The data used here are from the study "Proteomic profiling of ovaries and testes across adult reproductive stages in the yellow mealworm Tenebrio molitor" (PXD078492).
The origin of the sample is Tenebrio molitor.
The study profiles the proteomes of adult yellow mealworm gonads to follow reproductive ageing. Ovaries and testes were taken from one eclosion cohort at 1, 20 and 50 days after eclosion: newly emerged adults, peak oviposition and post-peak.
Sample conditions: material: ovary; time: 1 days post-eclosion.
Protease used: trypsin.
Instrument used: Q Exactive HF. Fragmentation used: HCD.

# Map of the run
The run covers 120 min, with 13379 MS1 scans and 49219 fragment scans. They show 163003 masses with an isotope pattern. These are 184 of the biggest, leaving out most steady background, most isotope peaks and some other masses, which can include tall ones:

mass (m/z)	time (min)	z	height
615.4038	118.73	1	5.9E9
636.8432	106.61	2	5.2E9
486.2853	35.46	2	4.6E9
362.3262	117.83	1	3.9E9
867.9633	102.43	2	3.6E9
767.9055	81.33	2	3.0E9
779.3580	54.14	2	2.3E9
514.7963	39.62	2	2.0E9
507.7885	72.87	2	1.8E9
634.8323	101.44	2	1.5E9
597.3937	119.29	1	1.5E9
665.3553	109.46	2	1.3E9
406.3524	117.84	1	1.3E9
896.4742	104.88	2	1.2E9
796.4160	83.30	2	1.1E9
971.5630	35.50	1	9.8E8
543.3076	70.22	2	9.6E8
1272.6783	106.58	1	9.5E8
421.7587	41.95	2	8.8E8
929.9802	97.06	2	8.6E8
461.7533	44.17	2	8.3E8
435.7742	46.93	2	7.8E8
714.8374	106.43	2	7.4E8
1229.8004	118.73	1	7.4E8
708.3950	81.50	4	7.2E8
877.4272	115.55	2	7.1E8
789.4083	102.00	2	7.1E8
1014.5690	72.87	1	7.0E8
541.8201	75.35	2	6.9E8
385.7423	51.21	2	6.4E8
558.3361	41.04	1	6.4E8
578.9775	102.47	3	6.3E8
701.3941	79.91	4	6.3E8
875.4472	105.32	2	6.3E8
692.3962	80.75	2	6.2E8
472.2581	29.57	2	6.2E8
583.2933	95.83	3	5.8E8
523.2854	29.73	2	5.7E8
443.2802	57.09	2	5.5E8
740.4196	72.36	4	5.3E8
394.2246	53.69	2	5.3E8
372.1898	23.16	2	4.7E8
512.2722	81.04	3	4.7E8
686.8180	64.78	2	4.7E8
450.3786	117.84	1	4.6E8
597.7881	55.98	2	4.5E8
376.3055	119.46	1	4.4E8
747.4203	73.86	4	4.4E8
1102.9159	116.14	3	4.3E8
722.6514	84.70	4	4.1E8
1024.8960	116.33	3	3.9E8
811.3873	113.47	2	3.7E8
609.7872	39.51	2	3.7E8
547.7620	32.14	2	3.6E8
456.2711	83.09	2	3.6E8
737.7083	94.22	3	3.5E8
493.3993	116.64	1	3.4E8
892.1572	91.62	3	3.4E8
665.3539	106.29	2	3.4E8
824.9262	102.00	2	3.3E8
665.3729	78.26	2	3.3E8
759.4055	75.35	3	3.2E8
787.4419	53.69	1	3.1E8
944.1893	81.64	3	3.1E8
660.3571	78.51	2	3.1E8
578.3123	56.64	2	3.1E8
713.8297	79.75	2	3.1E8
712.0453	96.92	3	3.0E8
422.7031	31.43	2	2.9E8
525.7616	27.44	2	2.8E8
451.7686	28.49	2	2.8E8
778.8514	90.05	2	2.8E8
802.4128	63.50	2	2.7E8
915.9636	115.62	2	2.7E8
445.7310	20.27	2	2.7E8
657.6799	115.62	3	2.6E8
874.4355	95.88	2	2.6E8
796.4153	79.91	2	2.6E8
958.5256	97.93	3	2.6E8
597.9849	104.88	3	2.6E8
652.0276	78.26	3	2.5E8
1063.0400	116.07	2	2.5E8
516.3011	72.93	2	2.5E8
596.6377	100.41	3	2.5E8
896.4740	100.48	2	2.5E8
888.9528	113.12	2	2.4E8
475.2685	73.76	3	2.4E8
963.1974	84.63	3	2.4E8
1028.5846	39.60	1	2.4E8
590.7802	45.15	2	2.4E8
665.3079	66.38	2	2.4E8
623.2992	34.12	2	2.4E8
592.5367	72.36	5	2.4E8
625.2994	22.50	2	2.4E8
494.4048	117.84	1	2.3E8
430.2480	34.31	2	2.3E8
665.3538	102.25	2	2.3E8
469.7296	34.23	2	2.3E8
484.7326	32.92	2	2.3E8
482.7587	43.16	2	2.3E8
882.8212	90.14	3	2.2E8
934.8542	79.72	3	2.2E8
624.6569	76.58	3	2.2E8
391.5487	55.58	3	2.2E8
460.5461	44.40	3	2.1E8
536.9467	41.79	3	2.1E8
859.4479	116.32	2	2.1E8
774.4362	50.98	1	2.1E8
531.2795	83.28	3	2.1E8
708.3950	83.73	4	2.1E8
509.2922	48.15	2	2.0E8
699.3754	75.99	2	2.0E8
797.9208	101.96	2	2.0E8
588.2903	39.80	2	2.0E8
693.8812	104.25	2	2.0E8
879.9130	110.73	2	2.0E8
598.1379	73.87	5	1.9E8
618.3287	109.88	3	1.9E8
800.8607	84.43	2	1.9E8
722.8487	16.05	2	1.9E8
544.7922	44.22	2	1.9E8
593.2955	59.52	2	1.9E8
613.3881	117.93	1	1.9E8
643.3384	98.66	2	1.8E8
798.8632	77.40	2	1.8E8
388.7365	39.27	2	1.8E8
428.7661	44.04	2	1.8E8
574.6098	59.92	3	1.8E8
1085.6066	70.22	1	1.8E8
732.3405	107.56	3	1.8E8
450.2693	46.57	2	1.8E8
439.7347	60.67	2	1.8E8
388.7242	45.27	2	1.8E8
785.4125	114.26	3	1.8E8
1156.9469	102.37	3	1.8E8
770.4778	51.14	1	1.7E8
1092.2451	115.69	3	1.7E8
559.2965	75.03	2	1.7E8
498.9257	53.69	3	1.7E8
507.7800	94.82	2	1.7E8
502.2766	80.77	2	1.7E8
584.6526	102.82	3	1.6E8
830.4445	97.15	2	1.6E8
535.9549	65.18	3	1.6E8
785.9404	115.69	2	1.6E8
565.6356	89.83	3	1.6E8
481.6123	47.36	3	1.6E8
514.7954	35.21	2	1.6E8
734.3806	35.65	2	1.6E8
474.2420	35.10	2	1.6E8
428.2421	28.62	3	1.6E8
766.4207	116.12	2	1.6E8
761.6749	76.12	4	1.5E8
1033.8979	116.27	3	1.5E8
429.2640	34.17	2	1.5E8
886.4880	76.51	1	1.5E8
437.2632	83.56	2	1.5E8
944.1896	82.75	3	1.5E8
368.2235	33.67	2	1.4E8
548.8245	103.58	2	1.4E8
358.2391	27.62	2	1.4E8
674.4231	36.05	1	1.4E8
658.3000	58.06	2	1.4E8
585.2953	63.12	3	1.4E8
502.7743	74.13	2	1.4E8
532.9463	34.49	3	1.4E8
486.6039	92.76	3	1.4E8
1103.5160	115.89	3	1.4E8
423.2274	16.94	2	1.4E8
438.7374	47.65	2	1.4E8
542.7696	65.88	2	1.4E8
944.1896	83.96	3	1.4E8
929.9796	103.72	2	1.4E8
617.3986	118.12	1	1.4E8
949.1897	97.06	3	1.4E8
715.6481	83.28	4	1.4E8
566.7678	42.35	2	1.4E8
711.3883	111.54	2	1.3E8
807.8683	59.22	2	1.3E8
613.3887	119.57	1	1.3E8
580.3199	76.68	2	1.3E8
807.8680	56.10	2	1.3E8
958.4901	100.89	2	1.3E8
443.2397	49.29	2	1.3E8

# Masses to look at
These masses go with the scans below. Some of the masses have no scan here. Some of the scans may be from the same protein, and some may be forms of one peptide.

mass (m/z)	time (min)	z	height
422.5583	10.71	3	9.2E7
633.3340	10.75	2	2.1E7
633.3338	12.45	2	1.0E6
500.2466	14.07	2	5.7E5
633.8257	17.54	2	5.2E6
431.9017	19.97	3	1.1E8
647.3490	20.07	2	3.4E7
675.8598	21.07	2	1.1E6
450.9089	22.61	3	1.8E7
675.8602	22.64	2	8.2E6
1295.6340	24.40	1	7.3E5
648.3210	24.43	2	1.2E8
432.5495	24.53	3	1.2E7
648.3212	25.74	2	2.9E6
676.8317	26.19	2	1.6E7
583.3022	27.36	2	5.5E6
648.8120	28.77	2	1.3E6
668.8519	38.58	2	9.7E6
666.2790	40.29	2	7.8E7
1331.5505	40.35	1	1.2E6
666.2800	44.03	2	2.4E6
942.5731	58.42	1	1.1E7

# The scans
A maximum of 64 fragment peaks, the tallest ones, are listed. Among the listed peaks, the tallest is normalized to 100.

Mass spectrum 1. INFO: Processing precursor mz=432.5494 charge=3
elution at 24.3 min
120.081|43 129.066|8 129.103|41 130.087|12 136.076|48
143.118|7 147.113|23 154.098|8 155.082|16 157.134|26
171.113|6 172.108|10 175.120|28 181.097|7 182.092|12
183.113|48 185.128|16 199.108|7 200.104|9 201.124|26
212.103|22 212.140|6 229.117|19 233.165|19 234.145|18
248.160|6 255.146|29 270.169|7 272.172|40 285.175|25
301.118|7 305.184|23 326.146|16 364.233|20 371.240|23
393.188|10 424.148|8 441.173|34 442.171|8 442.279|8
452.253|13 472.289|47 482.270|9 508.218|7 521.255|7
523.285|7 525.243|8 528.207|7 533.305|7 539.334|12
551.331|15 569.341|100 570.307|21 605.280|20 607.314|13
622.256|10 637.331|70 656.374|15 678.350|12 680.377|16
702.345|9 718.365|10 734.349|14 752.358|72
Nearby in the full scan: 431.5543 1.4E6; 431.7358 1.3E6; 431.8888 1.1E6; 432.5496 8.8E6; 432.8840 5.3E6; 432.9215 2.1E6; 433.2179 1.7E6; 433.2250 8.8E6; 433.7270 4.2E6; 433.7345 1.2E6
What it could be:
- QAPNNDSPTVPR | very strong
Protein: D1 protein (AD1, Q27019)
Peak identities:
y5: 569.341
y4: 472.289
y2: 272.172
int PNND: 441.173
y2-NH3: 255.146
y1: 175.120
y5^2: 285.175
y3: 371.240
int PNN: 326.146
y5-H2O: 551.331
y6: 656.374
b2-H2O: 182.092
b6-H2O: 622.256
a2: 172.108
b4-H2O: 393.188
b2: 200.104
b5: 525.243
b5-NH3: 508.218
int PNNDS: 528.207
Further peaks fit a co-eluting peptide: LDGGAFASK/2 at m/z 433.22, with y1 147.113, b2 229.117, y2 234.145, y3 305.184, y4 452.253, y5 523.285, y7 637.331, y8 752.358

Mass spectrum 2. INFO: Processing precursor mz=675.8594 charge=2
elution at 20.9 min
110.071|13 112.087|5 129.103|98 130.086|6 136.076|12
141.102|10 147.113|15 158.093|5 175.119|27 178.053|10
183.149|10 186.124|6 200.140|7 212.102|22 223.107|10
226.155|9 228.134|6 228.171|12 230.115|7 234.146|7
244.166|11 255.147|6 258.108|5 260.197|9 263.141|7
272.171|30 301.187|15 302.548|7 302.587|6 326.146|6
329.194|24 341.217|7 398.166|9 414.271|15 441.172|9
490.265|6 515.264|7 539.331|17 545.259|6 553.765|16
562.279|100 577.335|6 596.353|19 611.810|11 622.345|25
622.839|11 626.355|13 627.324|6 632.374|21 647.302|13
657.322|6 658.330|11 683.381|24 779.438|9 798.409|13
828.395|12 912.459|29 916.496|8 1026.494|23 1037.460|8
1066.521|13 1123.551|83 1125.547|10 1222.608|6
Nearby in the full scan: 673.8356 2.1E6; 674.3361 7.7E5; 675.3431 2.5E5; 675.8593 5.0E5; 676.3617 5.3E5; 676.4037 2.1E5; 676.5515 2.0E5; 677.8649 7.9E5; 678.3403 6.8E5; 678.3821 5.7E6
What it could be:
- KVPNND[Carbamidomethyl]SPAVPR | moderate
Protein: D1 protein (AD1, Q27019), if the peptide is right
Peak identities:
y10^2: 562.279
y10: 1123.551
y2: 272.171
y8: 912.459
y1: 175.119
y9: 1026.494
y5: 539.331
y10-NH3^2: 553.765
y7: 798.409
y6: 626.355
b2: 228.171
y11^2: 611.810
y11: 1222.608
int PNN: 326.146
y2-NH3: 255.147
Imm-R-NH3: 112.087
y1-NH3: 158.093

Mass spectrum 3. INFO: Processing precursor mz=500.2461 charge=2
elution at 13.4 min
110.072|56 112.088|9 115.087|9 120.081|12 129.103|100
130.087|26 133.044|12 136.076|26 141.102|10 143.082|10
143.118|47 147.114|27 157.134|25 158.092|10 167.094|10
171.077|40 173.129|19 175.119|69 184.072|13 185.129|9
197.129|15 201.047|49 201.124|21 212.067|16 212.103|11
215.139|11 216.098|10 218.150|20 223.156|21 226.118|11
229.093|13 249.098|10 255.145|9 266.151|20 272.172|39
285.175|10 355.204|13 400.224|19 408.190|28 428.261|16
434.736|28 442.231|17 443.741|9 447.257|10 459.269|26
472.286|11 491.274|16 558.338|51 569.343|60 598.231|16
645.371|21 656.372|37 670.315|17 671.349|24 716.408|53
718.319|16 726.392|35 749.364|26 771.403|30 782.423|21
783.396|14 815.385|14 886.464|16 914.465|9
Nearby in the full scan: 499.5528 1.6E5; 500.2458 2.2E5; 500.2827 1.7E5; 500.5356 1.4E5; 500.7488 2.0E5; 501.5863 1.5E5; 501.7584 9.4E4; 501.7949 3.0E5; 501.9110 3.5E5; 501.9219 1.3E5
Relative to scan 1, this peptide measures about 296.15 Da lighter. Shared peaks include scan 1's y1, y2, y4, y5, y5^2 and y6. Shifted by that mass: that scan's b5 to 229.093 (b2 here).
What it could be:
- NNDSPTVPR | very strong
Protein: D1 protein (AD1, Q27019)
Peak identities:
y1: 175.119
y5: 569.343
y2: 272.172
y6: 656.372
y7: 771.403
b2-NH3: 212.067
b2: 229.093
y4: 472.286
y5^2: 285.175
y1-NH3: 158.092
y2-NH3: 255.145
Imm-R-NH3: 112.088

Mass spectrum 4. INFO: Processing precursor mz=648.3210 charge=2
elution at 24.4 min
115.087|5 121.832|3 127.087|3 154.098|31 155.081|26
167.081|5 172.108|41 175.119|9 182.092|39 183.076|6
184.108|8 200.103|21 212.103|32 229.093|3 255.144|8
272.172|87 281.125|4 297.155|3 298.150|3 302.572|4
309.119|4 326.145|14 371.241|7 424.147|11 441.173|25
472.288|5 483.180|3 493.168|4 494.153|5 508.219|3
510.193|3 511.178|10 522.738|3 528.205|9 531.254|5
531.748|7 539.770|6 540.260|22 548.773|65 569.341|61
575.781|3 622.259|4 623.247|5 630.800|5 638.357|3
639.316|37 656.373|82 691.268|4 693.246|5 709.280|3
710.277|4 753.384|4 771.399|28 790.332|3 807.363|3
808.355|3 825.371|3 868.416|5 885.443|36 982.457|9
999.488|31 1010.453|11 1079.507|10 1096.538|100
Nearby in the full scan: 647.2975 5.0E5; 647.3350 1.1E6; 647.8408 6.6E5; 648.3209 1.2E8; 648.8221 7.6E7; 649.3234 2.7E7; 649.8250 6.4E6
The same neutral mass as scan 1, at another charge and at about the same time. The peaks in common include scan 1's b2, y1, y2, y3, y4, y5 and y6.
What it could be:
- QAPNNDSPTVPR | very strong
Protein: D1 protein (AD1, Q27019)
Peak identities:
y10: 1096.538
y2: 272.172
y6: 656.373
y10^2: 548.773
y5: 569.341
a2: 172.108
b2-H2O: 182.092
prec-H2O^2: 639.316
y8: 885.443
int PN: 212.103
y9: 999.488
y7: 771.399
int PNND: 441.173
y10-NH3^2: 540.260
b2: 200.103
int PNN: 326.145
y10-NH3: 1079.507
int PNNDS: 528.205
y1: 175.119
y9-NH3: 982.457
y2-NH3: 255.144
int PN-CO: 184.108
y3: 371.241
y10-H2O^2: 539.770
b2-NH3: 183.076
y4: 472.288
y8-NH3: 868.416
b6-NH3: 623.247
b6-H2O: 622.259
b7-NH3: 710.277
y7-H2O: 753.384
int NN: 229.093
b5-NH3: 508.219
y6-H2O: 638.357
b3: 297.155
y11-NH3^2: 575.781

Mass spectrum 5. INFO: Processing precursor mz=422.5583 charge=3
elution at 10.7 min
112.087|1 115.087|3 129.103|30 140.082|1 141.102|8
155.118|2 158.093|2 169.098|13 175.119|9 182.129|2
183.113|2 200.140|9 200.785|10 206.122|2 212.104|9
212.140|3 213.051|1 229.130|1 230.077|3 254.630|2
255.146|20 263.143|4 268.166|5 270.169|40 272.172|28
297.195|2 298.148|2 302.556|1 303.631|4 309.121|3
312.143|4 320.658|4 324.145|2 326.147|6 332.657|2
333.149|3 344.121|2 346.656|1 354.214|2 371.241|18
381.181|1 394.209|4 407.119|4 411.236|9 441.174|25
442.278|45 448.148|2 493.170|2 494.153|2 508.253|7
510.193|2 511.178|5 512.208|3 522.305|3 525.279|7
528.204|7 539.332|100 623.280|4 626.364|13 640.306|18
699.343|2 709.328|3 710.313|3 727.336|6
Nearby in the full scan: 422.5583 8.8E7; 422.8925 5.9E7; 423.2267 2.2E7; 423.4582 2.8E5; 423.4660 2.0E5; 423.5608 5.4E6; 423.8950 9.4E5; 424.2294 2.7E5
What it could be:
- KAPNNDSPAVPR | very strong
Protein: D1 protein (AD1, Q27019)
Peak identities:
y5: 539.332
y4: 442.278
y5^2: 270.169
y2: 272.172
int PNND: 441.174
y2-NH3: 255.146
y3: 371.241
b6: 640.306
int AP: 169.098
y6: 626.364
b4: 411.236
b2: 200.140
y1: 175.119
int PN: 212.104
int AP-CO: 141.102
b5-NH3: 508.253
int PNNDS: 528.204
b5: 525.279
int PNN: 326.147
b7: 727.336
int PAV: 268.166
b4-NH3: 394.209
b5^2: 263.143
b6-NH3^2: 312.143
b6-NH3: 623.280
b6^2: 320.658
b7-NH3: 710.313
int ND: 230.077
y5-NH3: 522.305
b7-H2O: 709.328
b2-H2O: 182.129
b2-NH3: 183.113
y1-NH3: 158.093
a7: 699.343
y3-NH3: 354.214
b5-NH3^2: 254.630
int NND: 344.121
b4^2: 206.122
b3: 297.195
Imm-R-NH3: 112.087

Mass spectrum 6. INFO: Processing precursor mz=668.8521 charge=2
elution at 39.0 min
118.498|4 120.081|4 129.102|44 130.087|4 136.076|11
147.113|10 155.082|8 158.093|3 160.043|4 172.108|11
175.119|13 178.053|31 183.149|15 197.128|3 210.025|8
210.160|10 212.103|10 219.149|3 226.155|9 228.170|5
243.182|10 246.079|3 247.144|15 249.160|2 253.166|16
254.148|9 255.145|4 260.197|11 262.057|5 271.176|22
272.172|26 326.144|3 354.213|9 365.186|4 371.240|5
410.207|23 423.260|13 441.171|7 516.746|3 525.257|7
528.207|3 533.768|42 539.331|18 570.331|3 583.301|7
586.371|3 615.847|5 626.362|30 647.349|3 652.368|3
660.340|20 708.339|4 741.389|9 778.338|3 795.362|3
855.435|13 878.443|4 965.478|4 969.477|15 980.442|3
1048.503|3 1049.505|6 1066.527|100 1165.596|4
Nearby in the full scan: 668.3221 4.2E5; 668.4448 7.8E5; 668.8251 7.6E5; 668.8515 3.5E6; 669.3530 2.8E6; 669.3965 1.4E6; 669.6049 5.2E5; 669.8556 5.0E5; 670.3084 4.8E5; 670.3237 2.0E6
What it could be:
- [Carbamyl]-KVPNNDSPAVPR | strong
Protein: D1 protein (AD1, Q27019)
Peak identities:
y10: 1066.527
y10^2: 533.768
y6: 626.362
y2: 272.172
b2: 271.176
prec-NH3^2: 660.340
y5: 539.331
b2-H2O: 253.166
y9: 969.477
y1: 175.119
y8: 855.435
b1: 172.108
int PN: 212.103
a2: 243.182
y3-NH3: 354.213
b2-NH3: 254.148
y7: 741.389
int PNND: 441.171
y11^2: 583.301
y10-NH3^2: 525.257
y10-NH3: 1049.505
y3: 371.240
y2-NH3: 255.145
y11: 1165.596
int PNNDS: 528.207
b10-NH3: 1048.503
int VP: 197.128
int PNN: 326.144
y1-NH3: 158.093

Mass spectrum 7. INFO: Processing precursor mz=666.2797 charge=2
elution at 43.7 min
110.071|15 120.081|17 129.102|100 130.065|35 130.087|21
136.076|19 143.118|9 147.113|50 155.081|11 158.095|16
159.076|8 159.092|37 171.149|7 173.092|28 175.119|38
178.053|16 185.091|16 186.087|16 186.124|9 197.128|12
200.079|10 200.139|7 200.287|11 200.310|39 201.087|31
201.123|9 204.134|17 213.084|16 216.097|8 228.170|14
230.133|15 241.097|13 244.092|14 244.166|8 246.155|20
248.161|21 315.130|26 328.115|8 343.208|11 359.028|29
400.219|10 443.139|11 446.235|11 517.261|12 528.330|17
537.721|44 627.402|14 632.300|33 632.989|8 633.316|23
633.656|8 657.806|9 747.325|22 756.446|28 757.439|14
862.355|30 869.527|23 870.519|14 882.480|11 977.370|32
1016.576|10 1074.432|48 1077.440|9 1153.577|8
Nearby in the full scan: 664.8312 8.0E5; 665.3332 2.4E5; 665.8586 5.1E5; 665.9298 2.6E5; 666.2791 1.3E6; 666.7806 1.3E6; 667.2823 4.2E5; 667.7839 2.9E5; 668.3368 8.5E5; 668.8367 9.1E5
What it could be:
- WAPDDDGEAEAR | very strong
Protein: D1 protein (AD1, Q27019)
Peak identities:
y10: 1074.432
y10^2: 537.721
y1: 175.119
Imm-W: 159.092
y6: 632.300
y9: 977.370
y8: 862.355
y7: 747.325
y2: 246.155
int PDDD: 443.139
y4: 446.235
int PDD: 328.115

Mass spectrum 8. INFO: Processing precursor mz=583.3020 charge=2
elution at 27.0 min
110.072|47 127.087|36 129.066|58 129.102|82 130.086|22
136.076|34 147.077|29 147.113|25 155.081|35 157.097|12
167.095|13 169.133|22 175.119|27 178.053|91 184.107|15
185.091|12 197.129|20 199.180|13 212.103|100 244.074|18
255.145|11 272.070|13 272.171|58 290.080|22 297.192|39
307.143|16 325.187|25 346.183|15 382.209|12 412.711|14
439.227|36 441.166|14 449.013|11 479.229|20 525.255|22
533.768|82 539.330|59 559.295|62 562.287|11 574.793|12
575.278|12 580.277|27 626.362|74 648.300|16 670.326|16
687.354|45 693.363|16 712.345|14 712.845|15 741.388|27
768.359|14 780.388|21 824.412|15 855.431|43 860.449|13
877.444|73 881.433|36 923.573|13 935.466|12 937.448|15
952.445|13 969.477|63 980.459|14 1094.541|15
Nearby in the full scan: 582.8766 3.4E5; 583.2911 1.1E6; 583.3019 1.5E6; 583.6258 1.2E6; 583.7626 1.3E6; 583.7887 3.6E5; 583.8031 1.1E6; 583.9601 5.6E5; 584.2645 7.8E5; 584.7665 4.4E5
Compared with scan 6, the neutral mass is about 171.10 Da lighter. The peaks in common include scan 6's y1, y2, y5, y6, y7, y8, y9 and y10^2.
What it could be:
- VPNNDSPAVPR | very strong
Protein: D1 protein (AD1, Q27019)
Peak identities:
y10^2: 533.768
y6: 626.362
y9: 969.477
y5: 539.330
y2: 272.171
y8: 855.431
y1: 175.119
y7: 741.388
a2: 169.133
y10-NH3^2: 525.255
b2: 197.129
y9-NH3: 952.445
prec-NH3^2: 574.793
y2-NH3: 255.145
Further peaks fit a co-eluting peptide: EC[Carbamidomethyl]PSLTTAC[Carbamidomethyl]K/2 at m/z 583.76, with y1 147.113, b2 290.080, y2 307.143, y4 479.229, y5 580.277, y6 693.363, y7 780.388, y8 877.444

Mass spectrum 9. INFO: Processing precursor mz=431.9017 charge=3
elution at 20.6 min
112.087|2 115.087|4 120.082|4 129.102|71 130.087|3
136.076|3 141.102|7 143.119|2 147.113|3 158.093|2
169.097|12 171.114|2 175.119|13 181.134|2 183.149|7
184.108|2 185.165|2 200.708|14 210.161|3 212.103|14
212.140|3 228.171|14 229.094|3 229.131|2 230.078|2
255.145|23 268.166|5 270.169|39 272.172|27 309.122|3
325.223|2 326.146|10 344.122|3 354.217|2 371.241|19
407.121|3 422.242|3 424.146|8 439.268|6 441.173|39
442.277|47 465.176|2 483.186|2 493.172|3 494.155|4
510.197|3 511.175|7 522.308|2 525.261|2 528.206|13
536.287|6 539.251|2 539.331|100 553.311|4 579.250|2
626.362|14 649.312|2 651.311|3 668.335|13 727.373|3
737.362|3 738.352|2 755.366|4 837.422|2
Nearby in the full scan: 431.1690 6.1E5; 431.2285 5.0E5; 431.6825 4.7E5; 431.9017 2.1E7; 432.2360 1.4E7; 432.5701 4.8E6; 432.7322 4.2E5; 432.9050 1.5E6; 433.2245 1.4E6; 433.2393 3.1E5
Relative to scan 6, this peptide measures about 43.01 Da lighter. Recurring here: that scan's y1, y2, y3, y5 and y6. Shifted by that mass: that scan's b2 to 228.171.
What it could be:
- KVPNNDSPAVPR | very strong
Protein: D1 protein (AD1, Q27019)
Peak identities:
y5: 539.331
y4: 442.277
y5^2: 270.169
int PNND: 441.173
y2: 272.172
y2-NH3: 255.145
y3: 371.241
y6: 626.362
int PN: 212.103
b2: 228.171
y1: 175.119
int PNNDS: 528.206
b6: 668.335
int PA: 169.097
int PNN: 326.146
int PA-CO: 141.102
b4: 439.268
b5-NH3: 536.287
int PAV: 268.166
b5: 553.311
b7: 755.366
int NND: 344.122
a7: 727.373
b7-H2O: 737.362
b6-NH3: 651.311
int NN: 229.094
b4-NH3: 422.242
b2-H2O: 210.161
int ND: 230.078
y1-NH3: 158.093
int AV-CO: 143.119
int PN-CO: 184.108
y3-NH3: 354.217
y8-H2O: 837.422
int AV: 171.114
b3: 325.223
Imm-R-NH3: 112.087
y5-NH3: 522.308

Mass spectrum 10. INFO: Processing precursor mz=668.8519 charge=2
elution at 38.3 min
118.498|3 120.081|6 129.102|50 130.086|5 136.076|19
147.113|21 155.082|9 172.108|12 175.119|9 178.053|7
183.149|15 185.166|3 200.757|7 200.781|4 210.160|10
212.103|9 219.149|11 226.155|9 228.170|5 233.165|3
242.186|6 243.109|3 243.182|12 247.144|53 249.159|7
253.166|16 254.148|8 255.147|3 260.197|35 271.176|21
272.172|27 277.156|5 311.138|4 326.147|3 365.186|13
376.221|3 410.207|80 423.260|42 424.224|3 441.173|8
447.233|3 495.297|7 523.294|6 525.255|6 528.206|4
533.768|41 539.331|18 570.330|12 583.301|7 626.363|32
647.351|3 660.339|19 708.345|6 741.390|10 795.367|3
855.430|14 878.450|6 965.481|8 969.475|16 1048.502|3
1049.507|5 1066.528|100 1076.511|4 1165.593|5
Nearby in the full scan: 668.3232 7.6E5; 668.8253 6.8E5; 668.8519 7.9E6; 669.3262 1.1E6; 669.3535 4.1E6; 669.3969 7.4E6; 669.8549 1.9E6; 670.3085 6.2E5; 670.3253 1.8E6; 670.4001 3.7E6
The same precursor as scan 6. Shared peaks include that scan's y6, y7, y8, y9, y10, y10^2, y11 and y11^2.
What it could be:
- [Carbamyl]-KVPNNDSPAVPR | strong
Protein: D1 protein (AD1, Q27019)
Peak identities:
y10: 1066.528
y10^2: 533.768
y6: 626.363
y2: 272.172
b2: 271.176
prec-NH3^2: 660.339
y5: 539.331
y9: 969.475
b2-H2O: 253.166
y8: 855.430
b1: 172.108
a2: 243.182
y7: 741.390
y1: 175.119
int PN: 212.103
b2-NH3: 254.148
int PNND: 441.173
y11^2: 583.301
y10-NH3^2: 525.255
y10-NH3: 1049.507
y11: 1165.593
int PNNDS: 528.206
y2-NH3: 255.147
int PNN: 326.147
b10-NH3: 1048.502

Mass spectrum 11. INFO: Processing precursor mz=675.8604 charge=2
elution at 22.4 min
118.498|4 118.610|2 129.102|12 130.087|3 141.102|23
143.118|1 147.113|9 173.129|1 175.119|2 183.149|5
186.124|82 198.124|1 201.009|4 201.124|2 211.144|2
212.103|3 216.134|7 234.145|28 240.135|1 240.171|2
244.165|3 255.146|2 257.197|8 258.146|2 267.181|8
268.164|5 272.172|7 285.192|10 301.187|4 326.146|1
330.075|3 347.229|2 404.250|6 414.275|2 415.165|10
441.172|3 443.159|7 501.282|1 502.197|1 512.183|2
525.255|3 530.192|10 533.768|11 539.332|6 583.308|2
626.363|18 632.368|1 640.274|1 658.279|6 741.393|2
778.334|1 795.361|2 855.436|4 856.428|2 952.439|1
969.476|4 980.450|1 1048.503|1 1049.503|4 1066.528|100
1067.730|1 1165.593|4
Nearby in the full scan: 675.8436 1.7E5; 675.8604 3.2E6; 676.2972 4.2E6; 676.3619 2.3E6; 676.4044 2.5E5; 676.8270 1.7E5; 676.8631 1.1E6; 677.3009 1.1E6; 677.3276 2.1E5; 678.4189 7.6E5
Relative to scan 9, this peptide measures about 57.02 Da heavier. Recurring here: scan 9's y1, y2, y5 and y6. Shifted by that mass: scan 9's b2 to 285.192.
What it could be:
- [Carbamidomethyl]-KVPNNDSPAVPR | strong
Protein: D1 protein (AD1, Q27019)
Peak identities:
y10: 1066.528
b1: 186.124
y6: 626.363
y10^2: 533.768
b2: 285.192
b2-H2O: 267.181
a2: 257.197
y2: 272.172
y5: 539.332
b2-NH3: 268.164
y11: 1165.593
y9: 969.476
y10-NH3: 1049.503
y8: 855.436
int PN: 212.103
int PNND: 441.172
y10-NH3^2: 525.255
y7: 741.393
b7-NH3: 795.361
y1: 175.119
y11^2: 583.308
y2-NH3: 255.146
int PNN: 326.146

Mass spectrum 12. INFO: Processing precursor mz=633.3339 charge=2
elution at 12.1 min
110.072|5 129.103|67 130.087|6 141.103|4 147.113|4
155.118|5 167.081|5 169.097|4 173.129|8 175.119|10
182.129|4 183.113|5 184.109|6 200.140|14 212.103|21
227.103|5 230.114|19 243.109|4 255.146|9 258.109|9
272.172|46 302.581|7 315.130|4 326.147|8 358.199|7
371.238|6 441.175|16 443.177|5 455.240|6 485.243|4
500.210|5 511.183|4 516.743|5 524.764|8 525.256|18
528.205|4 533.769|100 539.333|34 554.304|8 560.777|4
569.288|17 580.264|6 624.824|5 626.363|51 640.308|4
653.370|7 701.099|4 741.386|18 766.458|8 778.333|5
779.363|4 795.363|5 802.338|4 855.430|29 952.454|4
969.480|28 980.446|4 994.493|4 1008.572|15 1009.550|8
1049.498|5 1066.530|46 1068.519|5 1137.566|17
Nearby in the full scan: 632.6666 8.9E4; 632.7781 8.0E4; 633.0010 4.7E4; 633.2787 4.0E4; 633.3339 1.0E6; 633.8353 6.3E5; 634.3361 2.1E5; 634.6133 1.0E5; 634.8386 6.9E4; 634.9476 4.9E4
The same neutral mass as scan 5, in a different charge state. The peaks in common include scan 5's b2, b6, y1, y2, y3, y5 and y6.
What it could be:
- KAPNNDSPAVPR | very strong
Protein: D1 protein (AD1, Q27019)
Peak identities:
y10^2: 533.769
y6: 626.363
y10: 1066.530
y2: 272.172
y5: 539.333
y8: 855.430
y9: 969.480
int PN: 212.103
y10-NH3^2: 525.256
y7: 741.386
y11^2: 569.288
y11: 1137.566
int PNND: 441.175
b2: 200.140
y1: 175.119
y2-NH3: 255.146
int PNN: 326.147
y10-H2O^2: 524.764
int PN-CO: 184.109
y3: 371.238
prec-NH3^2: 624.824
y10-NH3: 1049.498
b2-NH3: 183.113
y9-NH3: 952.454
int AP-CO: 141.103
b6: 640.308
b10: 994.493
int AP: 169.097
y11-NH3^2: 560.777
b2-H2O: 182.129
y9^2: 485.243
int PNNDS: 528.205

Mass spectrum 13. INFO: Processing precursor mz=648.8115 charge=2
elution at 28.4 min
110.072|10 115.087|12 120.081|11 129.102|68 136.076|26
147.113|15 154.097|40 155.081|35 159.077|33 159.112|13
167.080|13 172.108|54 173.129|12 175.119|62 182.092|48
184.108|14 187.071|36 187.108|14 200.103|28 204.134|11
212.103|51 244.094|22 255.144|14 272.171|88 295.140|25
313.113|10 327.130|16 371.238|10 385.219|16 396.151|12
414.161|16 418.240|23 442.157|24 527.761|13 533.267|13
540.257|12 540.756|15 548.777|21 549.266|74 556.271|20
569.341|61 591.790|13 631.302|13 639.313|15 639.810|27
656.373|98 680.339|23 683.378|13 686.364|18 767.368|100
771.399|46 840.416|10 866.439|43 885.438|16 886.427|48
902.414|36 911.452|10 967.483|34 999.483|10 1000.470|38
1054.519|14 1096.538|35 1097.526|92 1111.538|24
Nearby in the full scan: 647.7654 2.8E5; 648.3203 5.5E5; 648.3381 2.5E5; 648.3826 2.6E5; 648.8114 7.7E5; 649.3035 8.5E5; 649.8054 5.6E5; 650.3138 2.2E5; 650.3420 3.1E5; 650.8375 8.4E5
Relative to scan 4, this peptide measures about 0.98 Da heavier. Recurring here: scan 4's b2, y1, y2, y3, y5, y6 and y7. Moved by the same mass, divided by the ion's charge: scan 4's y8 to 886.427, y9 to 1000.470, y10 to 1097.526, y10^2 to 549.266.
What it could be:
- QAPNN[Deamidated]DSPTVPR | strong
- QAPN[Deamidated]NDSPTVPR | very weak
Localization is not certain.
Protein: D1 protein (AD1, Q27019)
Peak identities, assuming the first:
y6: 656.373
y10: 1097.526
y2: 272.171
y10^2: 549.266
y1: 175.119
y5: 569.341
a2: 172.108
int PN: 212.103
b2-H2O: 182.092
y8: 886.427
y7: 771.399
y9: 1000.470
b2: 200.103
prec-H2O^2: 639.810
int PNN[Deamidated]D: 442.157
int PNN[Deamidated]: 327.130
y10-NH3^2: 540.756
int PN-CO: 184.108
y2-NH3: 255.144
y10-H2O^2: 540.257
y3: 371.238

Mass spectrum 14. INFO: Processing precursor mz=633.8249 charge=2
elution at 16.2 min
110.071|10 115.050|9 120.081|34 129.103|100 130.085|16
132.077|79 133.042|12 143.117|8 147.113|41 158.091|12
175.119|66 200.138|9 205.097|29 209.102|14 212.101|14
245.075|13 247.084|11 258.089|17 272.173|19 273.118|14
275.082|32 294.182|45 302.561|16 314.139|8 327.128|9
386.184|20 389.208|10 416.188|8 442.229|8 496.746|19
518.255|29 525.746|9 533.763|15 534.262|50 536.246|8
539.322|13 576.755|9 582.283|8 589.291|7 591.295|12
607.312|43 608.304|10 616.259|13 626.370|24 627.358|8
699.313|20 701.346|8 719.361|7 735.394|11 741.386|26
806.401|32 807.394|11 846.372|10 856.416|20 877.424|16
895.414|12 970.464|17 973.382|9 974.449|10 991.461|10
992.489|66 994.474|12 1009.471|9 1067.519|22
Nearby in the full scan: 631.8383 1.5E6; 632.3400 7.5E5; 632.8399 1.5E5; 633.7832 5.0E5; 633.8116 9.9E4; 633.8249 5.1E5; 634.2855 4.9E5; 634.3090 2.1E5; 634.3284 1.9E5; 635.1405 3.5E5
Compared with scan 12, the neutral mass is about 0.98 Da heavier. Recurring here: that scan's b2, y1, y2, y5, y6 and y7. Moved by the same mass, divided by the ion's charge: scan 12's y8 to 856.416, y9 to 970.464, y10 to 1067.519, y10^2 to 534.262.
What it could be:
- KAPNN[Deamidated]DSPAVPR | strong
Protein: D1 protein (AD1, Q27019)
Peak identities:
y1: 175.119
y10^2: 534.262
y7: 741.386
y6: 626.370
y10: 1067.519
y8: 856.416
y2: 272.173
y9: 970.464
y5: 539.322
y1-NH3: 158.091
b2: 200.138
y10-NH3^2: 525.746
int PNN[Deamidated]: 327.128

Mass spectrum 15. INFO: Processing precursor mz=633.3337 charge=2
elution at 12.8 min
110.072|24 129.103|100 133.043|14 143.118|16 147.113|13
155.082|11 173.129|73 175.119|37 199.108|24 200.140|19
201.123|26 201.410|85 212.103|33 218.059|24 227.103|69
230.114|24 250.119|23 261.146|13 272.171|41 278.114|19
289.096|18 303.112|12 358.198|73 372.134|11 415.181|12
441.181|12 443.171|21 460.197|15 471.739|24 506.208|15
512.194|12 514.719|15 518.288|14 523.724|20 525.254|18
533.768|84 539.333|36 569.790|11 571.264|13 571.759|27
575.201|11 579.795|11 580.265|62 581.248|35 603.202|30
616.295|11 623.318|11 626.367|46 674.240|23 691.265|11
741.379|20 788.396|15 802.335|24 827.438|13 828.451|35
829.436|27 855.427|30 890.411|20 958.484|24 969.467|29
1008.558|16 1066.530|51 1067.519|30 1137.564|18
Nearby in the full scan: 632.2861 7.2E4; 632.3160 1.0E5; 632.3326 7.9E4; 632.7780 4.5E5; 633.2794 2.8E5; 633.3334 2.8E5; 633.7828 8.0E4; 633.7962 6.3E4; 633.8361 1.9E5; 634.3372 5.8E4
The same neutral mass as scan 5, in a different charge state, but 2 min later. The peaks in common include that scan's b2, y1, y2, y5 and y6.
What it could be:
- KAPNNDSPAVPR | very strong
Protein: D1 protein (AD1, Q27019)
Peak identities:
y10^2: 533.768
y10: 1066.530
y6: 626.367
y2: 272.171
y1: 175.119
y5: 539.333
y8: 855.427
y9: 969.467
y7: 741.379
b2: 200.140
y10-NH3^2: 525.254
y11: 1137.564

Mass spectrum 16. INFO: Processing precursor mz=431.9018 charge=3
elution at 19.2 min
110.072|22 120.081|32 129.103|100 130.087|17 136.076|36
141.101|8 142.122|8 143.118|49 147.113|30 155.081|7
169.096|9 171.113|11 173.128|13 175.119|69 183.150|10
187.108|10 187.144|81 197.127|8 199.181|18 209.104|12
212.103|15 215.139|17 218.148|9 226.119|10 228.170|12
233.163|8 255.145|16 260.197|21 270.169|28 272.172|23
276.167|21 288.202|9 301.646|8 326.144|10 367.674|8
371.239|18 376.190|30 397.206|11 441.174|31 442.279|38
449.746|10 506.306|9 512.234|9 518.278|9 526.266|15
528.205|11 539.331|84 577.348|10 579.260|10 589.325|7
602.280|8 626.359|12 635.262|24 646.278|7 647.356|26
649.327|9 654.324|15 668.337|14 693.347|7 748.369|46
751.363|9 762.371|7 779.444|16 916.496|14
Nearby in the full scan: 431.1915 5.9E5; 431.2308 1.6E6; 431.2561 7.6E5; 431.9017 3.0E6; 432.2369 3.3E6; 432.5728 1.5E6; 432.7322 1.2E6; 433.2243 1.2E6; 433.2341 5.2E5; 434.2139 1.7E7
The same precursor as scan 9. The peaks in common include that scan's b6, y1, y2, y3, y4, y5, y5^2 and y6.
What it could be:
- KVPNNDSPAVPR | very strong
Protein: D1 protein (AD1, Q27019)
Peak identities:
y5: 539.331
y1: 175.119
y4: 442.279
int PNND: 441.174
y5^2: 270.169
y2: 272.172
y3: 371.239
y2-NH3: 255.145
b6: 668.337
y6: 626.359
b2: 228.170
int PNNDS: 528.205
int PNN: 326.144

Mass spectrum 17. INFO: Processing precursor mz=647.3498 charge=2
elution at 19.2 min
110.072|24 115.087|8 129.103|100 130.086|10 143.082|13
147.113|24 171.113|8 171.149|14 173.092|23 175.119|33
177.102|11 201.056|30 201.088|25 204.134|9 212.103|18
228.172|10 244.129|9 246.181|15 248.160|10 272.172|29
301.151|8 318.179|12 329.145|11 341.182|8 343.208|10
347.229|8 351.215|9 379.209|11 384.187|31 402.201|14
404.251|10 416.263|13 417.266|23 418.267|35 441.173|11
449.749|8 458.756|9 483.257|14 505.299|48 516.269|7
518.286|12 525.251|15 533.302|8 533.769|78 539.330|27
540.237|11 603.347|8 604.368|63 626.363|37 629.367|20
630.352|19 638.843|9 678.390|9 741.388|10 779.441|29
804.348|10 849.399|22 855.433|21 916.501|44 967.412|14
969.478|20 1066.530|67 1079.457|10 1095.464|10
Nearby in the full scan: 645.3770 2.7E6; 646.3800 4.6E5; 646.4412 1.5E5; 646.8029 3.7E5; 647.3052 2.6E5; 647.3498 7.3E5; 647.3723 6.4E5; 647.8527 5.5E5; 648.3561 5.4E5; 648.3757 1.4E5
The same neutral mass as scan 16, at another charge and at about the same time. Shared peaks include that scan's b2, y1, y2, y5 and y6.
What it could be:
- KVPNNDSPAVPR | very strong
Protein: D1 protein (AD1, Q27019)
Peak identities:
y10^2: 533.769
y10: 1066.530
y6: 626.363
y1: 175.119
y2: 272.172
y5: 539.330
y8: 855.433
y9: 969.478
y10-NH3^2: 525.251
int PNND: 441.173
y7: 741.388
b2: 228.172

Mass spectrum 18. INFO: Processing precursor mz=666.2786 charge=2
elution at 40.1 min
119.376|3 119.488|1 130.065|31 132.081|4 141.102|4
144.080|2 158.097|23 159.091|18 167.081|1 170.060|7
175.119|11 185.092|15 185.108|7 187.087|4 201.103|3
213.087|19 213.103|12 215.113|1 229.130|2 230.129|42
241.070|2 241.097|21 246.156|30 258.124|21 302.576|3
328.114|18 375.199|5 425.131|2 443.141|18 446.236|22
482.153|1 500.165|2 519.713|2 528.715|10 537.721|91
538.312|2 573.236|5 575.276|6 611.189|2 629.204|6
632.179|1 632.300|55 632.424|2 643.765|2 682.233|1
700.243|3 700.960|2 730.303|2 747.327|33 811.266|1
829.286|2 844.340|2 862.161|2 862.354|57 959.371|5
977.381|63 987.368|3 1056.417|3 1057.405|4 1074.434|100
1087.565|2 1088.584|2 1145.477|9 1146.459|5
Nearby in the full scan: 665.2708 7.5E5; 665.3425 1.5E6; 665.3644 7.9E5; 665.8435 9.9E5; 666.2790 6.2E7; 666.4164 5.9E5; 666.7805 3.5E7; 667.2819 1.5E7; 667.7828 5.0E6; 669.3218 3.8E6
The same precursor as scan 7, but 4 min earlier. Recurring here: that scan's y2, y4, y6, y7, y8, y9, y10 and y10^2.
What it could be:
- WAPDDDGEAEAR | very strong
Protein: D1 protein (AD1, Q27019)
Peak identities:
y10: 1074.434
y10^2: 537.721
y9: 977.381
y8: 862.354
y6: 632.300
a2: 230.129
y7: 747.327
y2: 246.156
y4: 446.236
b2: 258.124
int PD: 213.087
Imm-W: 159.091
int PDDD: 443.141
int PDD: 328.114
int PD-CO: 185.092
y1: 175.119
y10-H2O^2: 528.715
y11: 1145.477
y5: 575.276
int PDDDGE: 629.204
y11^2: 573.236
y9-H2O: 959.371
y3: 375.199
y10-NH3: 1057.405
y10-H2O: 1056.417
y8-H2O: 844.340
y7-NH3: 730.303
int PDDDG: 500.165
y2-NH3: 229.130

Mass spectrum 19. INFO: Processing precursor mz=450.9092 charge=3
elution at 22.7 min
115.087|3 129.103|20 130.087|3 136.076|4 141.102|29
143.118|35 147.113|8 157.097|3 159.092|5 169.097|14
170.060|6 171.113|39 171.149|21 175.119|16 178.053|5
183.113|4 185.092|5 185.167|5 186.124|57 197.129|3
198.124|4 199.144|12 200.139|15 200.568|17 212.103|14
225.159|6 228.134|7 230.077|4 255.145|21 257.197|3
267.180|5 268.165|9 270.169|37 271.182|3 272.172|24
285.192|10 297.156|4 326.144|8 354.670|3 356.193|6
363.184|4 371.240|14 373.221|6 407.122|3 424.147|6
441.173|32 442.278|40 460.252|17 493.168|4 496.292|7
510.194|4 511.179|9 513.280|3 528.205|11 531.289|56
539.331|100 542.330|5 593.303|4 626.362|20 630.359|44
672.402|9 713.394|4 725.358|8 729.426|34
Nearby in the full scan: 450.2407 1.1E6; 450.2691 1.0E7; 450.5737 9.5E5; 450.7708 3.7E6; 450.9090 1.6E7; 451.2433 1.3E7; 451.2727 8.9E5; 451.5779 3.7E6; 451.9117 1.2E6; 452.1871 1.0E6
Same neutral mass as scan 11, at another charge and at about the same time. The peaks in common include that scan's b1, b2, y1, y2, y5 and y6.
What it could be:
- [Carbamidomethyl]-KVPNNDSPAVPR | moderate
Protein: D1 protein (AD1, Q27019), if the peptide is right
Peak identities:
y5: 539.331
b1: 186.124
y4: 442.278
int AV: 171.113
y5^2: 270.169
int AV-CO: 143.118
int PNND: 441.173
int PA-CO: 141.102
y2: 272.172
y2-NH3: 255.145
y6: 626.362
y1: 175.119
int PA: 169.097
y3: 371.240
int PN: 212.103
int PNNDS: 528.205
b2: 285.192
b2-NH3: 268.165
b6: 725.358
int PNN: 326.144
b4: 496.292
b2-H2O: 267.180
int SP: 185.092
b5-NH3^2: 297.156
b3-NH3^2: 183.113
b6^2: 363.184
b5-NH3: 593.303
int ND: 230.077
a2: 257.197
int VP: 197.129
b6-NH3^2: 354.670
int SP-CO: 157.097

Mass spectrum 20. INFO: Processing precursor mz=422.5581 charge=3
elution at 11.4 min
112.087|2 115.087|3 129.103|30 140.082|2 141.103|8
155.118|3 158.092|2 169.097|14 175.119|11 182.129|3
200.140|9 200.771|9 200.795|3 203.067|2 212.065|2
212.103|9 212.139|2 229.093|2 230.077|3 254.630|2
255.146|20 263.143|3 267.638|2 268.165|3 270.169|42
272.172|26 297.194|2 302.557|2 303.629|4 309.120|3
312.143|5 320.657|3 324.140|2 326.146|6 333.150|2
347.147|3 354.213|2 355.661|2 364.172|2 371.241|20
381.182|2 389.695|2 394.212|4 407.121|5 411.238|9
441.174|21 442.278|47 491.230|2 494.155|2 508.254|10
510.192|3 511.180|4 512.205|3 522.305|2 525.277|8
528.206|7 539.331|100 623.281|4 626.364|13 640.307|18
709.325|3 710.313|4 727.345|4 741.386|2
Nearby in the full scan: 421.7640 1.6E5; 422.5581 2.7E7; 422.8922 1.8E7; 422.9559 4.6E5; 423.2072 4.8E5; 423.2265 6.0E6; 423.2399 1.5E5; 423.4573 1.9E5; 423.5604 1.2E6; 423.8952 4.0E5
Same neutral mass as scan 15, at another charge. The peaks in common include that scan's b2, y1, y2, y5, y6 and y7.
What it could be:
- KAPNNDSPAVPR | very strong
Protein: D1 protein (AD1, Q27019)
Peak identities:
y5: 539.331
y4: 442.278
y5^2: 270.169
y2: 272.172
int PNND: 441.174
y2-NH3: 255.146
y3: 371.241
b6: 640.307
int AP: 169.097
y6: 626.364
y1: 175.119
b5-NH3: 508.254
b4: 411.238
int PN: 212.103
b2: 200.140
int AP-CO: 141.103
b5: 525.277
int PNNDS: 528.206
int PNN: 326.146
b6-NH3^2: 312.143
b4-NH3: 394.212
b6-NH3: 623.281
b7: 727.345
b7-NH3: 710.313
b6^2: 320.657
b7-H2O: 709.325
int PAV: 268.165
b5^2: 263.143
b2-H2O: 182.129
int ND: 230.077
y1-NH3: 158.092
Imm-R-NH3: 112.087
b7-NH3^2: 355.661
int DS: 203.067
b5-NH3^2: 254.630
y5-NH3: 522.305
y3-NH3: 354.213
y7: 741.386
b7^2: 364.172
int NN: 229.093
b3: 297.194

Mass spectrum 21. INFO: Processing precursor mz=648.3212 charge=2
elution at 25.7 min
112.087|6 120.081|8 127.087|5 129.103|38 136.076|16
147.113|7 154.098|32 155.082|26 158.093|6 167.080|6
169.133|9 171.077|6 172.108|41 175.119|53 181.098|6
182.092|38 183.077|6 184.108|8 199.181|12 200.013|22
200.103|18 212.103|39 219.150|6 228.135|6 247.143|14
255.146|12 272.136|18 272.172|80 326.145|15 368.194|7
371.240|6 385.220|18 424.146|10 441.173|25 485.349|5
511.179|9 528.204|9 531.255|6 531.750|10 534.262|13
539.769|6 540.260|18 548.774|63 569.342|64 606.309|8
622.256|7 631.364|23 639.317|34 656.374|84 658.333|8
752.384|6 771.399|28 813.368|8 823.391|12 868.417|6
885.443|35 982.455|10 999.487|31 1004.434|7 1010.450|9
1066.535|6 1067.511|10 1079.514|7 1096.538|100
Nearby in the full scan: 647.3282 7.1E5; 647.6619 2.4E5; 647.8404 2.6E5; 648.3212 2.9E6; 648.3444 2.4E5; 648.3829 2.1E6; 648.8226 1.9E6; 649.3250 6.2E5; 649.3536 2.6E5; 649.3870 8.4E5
Same precursor as scan 4. Shared peaks include scan 4's y3, y5, y6, y7, y8, y9, y10 and y10^2.
What it could be:
- QAPNNDSPTVPR | very strong
Protein: D1 protein (AD1, Q27019)
Peak identities:
y10: 1096.538
y6: 656.374
y2: 272.172
y5: 569.342
y10^2: 548.774
y1: 175.119
a2: 172.108
int PN: 212.103
b2-H2O: 182.092
y8: 885.443
prec-H2O^2: 639.317
y9: 999.487
y7: 771.399
int PNND: 441.173
y10-NH3^2: 540.260
b2: 200.103
int PNN: 326.145
y2-NH3: 255.146
y9-NH3: 982.455
int PNNDS: 528.204
int PN-CO: 184.108
y10-NH3: 1079.514
b6-H2O: 622.256
y3: 371.240
y10-H2O^2: 539.769
b2-NH3: 183.077
y8-NH3: 868.417
Imm-R-NH3: 112.087
y1-NH3: 158.093

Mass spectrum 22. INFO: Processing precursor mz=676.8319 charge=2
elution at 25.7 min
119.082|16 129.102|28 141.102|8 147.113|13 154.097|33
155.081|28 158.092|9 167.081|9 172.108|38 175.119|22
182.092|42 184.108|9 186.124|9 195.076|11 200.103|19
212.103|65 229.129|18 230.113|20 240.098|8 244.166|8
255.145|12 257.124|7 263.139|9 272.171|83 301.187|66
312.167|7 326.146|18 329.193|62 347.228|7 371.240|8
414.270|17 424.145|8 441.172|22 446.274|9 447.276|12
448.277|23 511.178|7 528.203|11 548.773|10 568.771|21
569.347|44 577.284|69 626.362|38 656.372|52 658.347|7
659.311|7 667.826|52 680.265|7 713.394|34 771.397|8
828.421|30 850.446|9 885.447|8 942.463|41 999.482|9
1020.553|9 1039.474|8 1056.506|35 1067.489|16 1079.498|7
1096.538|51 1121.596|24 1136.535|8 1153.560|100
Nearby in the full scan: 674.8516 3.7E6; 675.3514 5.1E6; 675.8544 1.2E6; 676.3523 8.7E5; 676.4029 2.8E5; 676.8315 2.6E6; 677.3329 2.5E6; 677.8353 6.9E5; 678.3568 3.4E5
Relative to scan 21, this peptide measures about 57.02 Da heavier. Shared peaks include scan 21's b2, y1, y2, y3 and y6. Shifted by that mass, divided by the ion's charge: scan 21's y7 to 828.421, y8 to 942.463, y9 to 1056.506, y10 to 1153.560, y10^2 to 577.284.
What it could be:
- QAPNND[Carbamidomethyl]SPTVPR | moderate
Protein: D1 protein (AD1, Q27019), if the peptide is right
Peak identities:
y10: 1153.560
y2: 272.171
y10^2: 577.284
int PN: 212.103
y6: 656.372
prec-H2O^2: 667.826
b2-H2O: 182.092
y8: 942.463
a2: 172.108
y9: 1056.506
y7: 828.421
y1: 175.119
y10-NH3^2: 568.771
b2: 200.103
int PNN: 326.146
y2-NH3: 255.145
y1-NH3: 158.092
int PN-CO: 184.108
y9-NH3: 1039.474
y10-NH3: 1136.535
y3: 371.240
b6-NH3: 680.265

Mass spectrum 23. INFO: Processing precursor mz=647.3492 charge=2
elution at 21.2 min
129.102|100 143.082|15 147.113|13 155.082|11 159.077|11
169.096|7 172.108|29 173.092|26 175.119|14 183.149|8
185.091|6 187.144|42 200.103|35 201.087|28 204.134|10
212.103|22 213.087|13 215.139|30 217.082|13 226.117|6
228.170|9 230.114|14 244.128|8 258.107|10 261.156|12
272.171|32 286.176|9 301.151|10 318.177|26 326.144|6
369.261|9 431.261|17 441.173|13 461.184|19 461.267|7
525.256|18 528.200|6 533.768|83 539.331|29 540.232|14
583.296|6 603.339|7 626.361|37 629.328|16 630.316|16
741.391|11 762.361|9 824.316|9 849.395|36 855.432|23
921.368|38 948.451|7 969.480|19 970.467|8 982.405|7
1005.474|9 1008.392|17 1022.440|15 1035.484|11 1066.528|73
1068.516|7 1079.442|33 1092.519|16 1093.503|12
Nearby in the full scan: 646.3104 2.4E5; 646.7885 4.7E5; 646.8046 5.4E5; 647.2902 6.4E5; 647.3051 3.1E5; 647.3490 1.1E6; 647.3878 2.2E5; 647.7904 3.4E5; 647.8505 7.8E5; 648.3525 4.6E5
Same neutral mass as scan 16, at another charge, but 2 min later. Shared peaks include that scan's b2, y1, y2, y5 and y6.
What it could be:
- KVPNNDSPAVPR | very strong
Protein: D1 protein (AD1, Q27019)
Peak identities:
y10^2: 533.768
y10: 1066.528
y6: 626.361
y2: 272.171
y5: 539.331
y8: 855.432
y9: 969.480
y10-NH3^2: 525.256
y1: 175.119
int PNND: 441.173
y7: 741.391
b2: 228.170
int PNN: 326.144
y11^2: 583.296

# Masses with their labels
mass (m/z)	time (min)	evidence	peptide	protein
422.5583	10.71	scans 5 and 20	KAPNNDSPAVPR	AD1
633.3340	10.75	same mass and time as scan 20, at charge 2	KAPNNDSPAVPR	AD1
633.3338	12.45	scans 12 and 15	KAPNNDSPAVPR	AD1
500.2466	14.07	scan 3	NNDSPTVPR	AD1
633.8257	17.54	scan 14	KAPNN[Deamidated]DSPAVPR	AD1
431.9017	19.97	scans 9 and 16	KVPNNDSPAVPR	AD1
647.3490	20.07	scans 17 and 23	KVPNNDSPAVPR	AD1
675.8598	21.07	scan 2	KVPNND[Carbamidomethyl]SPAVPR (uncertain)	AD1, if the peptide is right
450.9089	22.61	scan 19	[Carbamidomethyl]-KVPNNDSPAVPR (uncertain)	AD1, if the peptide is right
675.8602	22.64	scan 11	[Carbamidomethyl]-KVPNNDSPAVPR	AD1
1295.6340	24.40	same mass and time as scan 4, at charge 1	QAPNNDSPTVPR	AD1
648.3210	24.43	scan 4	QAPNNDSPTVPR	AD1
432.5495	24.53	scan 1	QAPNNDSPTVPR	AD1
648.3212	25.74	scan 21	QAPNNDSPTVPR	AD1
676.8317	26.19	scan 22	QAPNND[Carbamidomethyl]SPTVPR (uncertain)	AD1, if the peptide is right
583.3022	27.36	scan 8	VPNNDSPAVPR	AD1
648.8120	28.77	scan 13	QAPNN[Deamidated]DSPTVPR (site uncertain)	AD1
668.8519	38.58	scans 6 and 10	[Carbamyl]-KVPNNDSPAVPR	AD1
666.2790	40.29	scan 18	WAPDDDGEAEAR	AD1
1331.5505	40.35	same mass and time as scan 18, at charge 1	WAPDDDGEAEAR	AD1
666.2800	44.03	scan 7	WAPDDDGEAEAR	AD1
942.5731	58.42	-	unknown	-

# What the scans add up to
- Scans 1, 3, 4, 5, 6, 7, 8, 9, 10, 11, 12, 13, 14, 15, 16, 17, 18, 20, 21 and 23: 6 peptides of D1 protein (AD1, Q27019). These scans cover residues 190-213, 220-231 and 238-249 of its 280 residues. Scans 2, 19 and 22 may belong here too.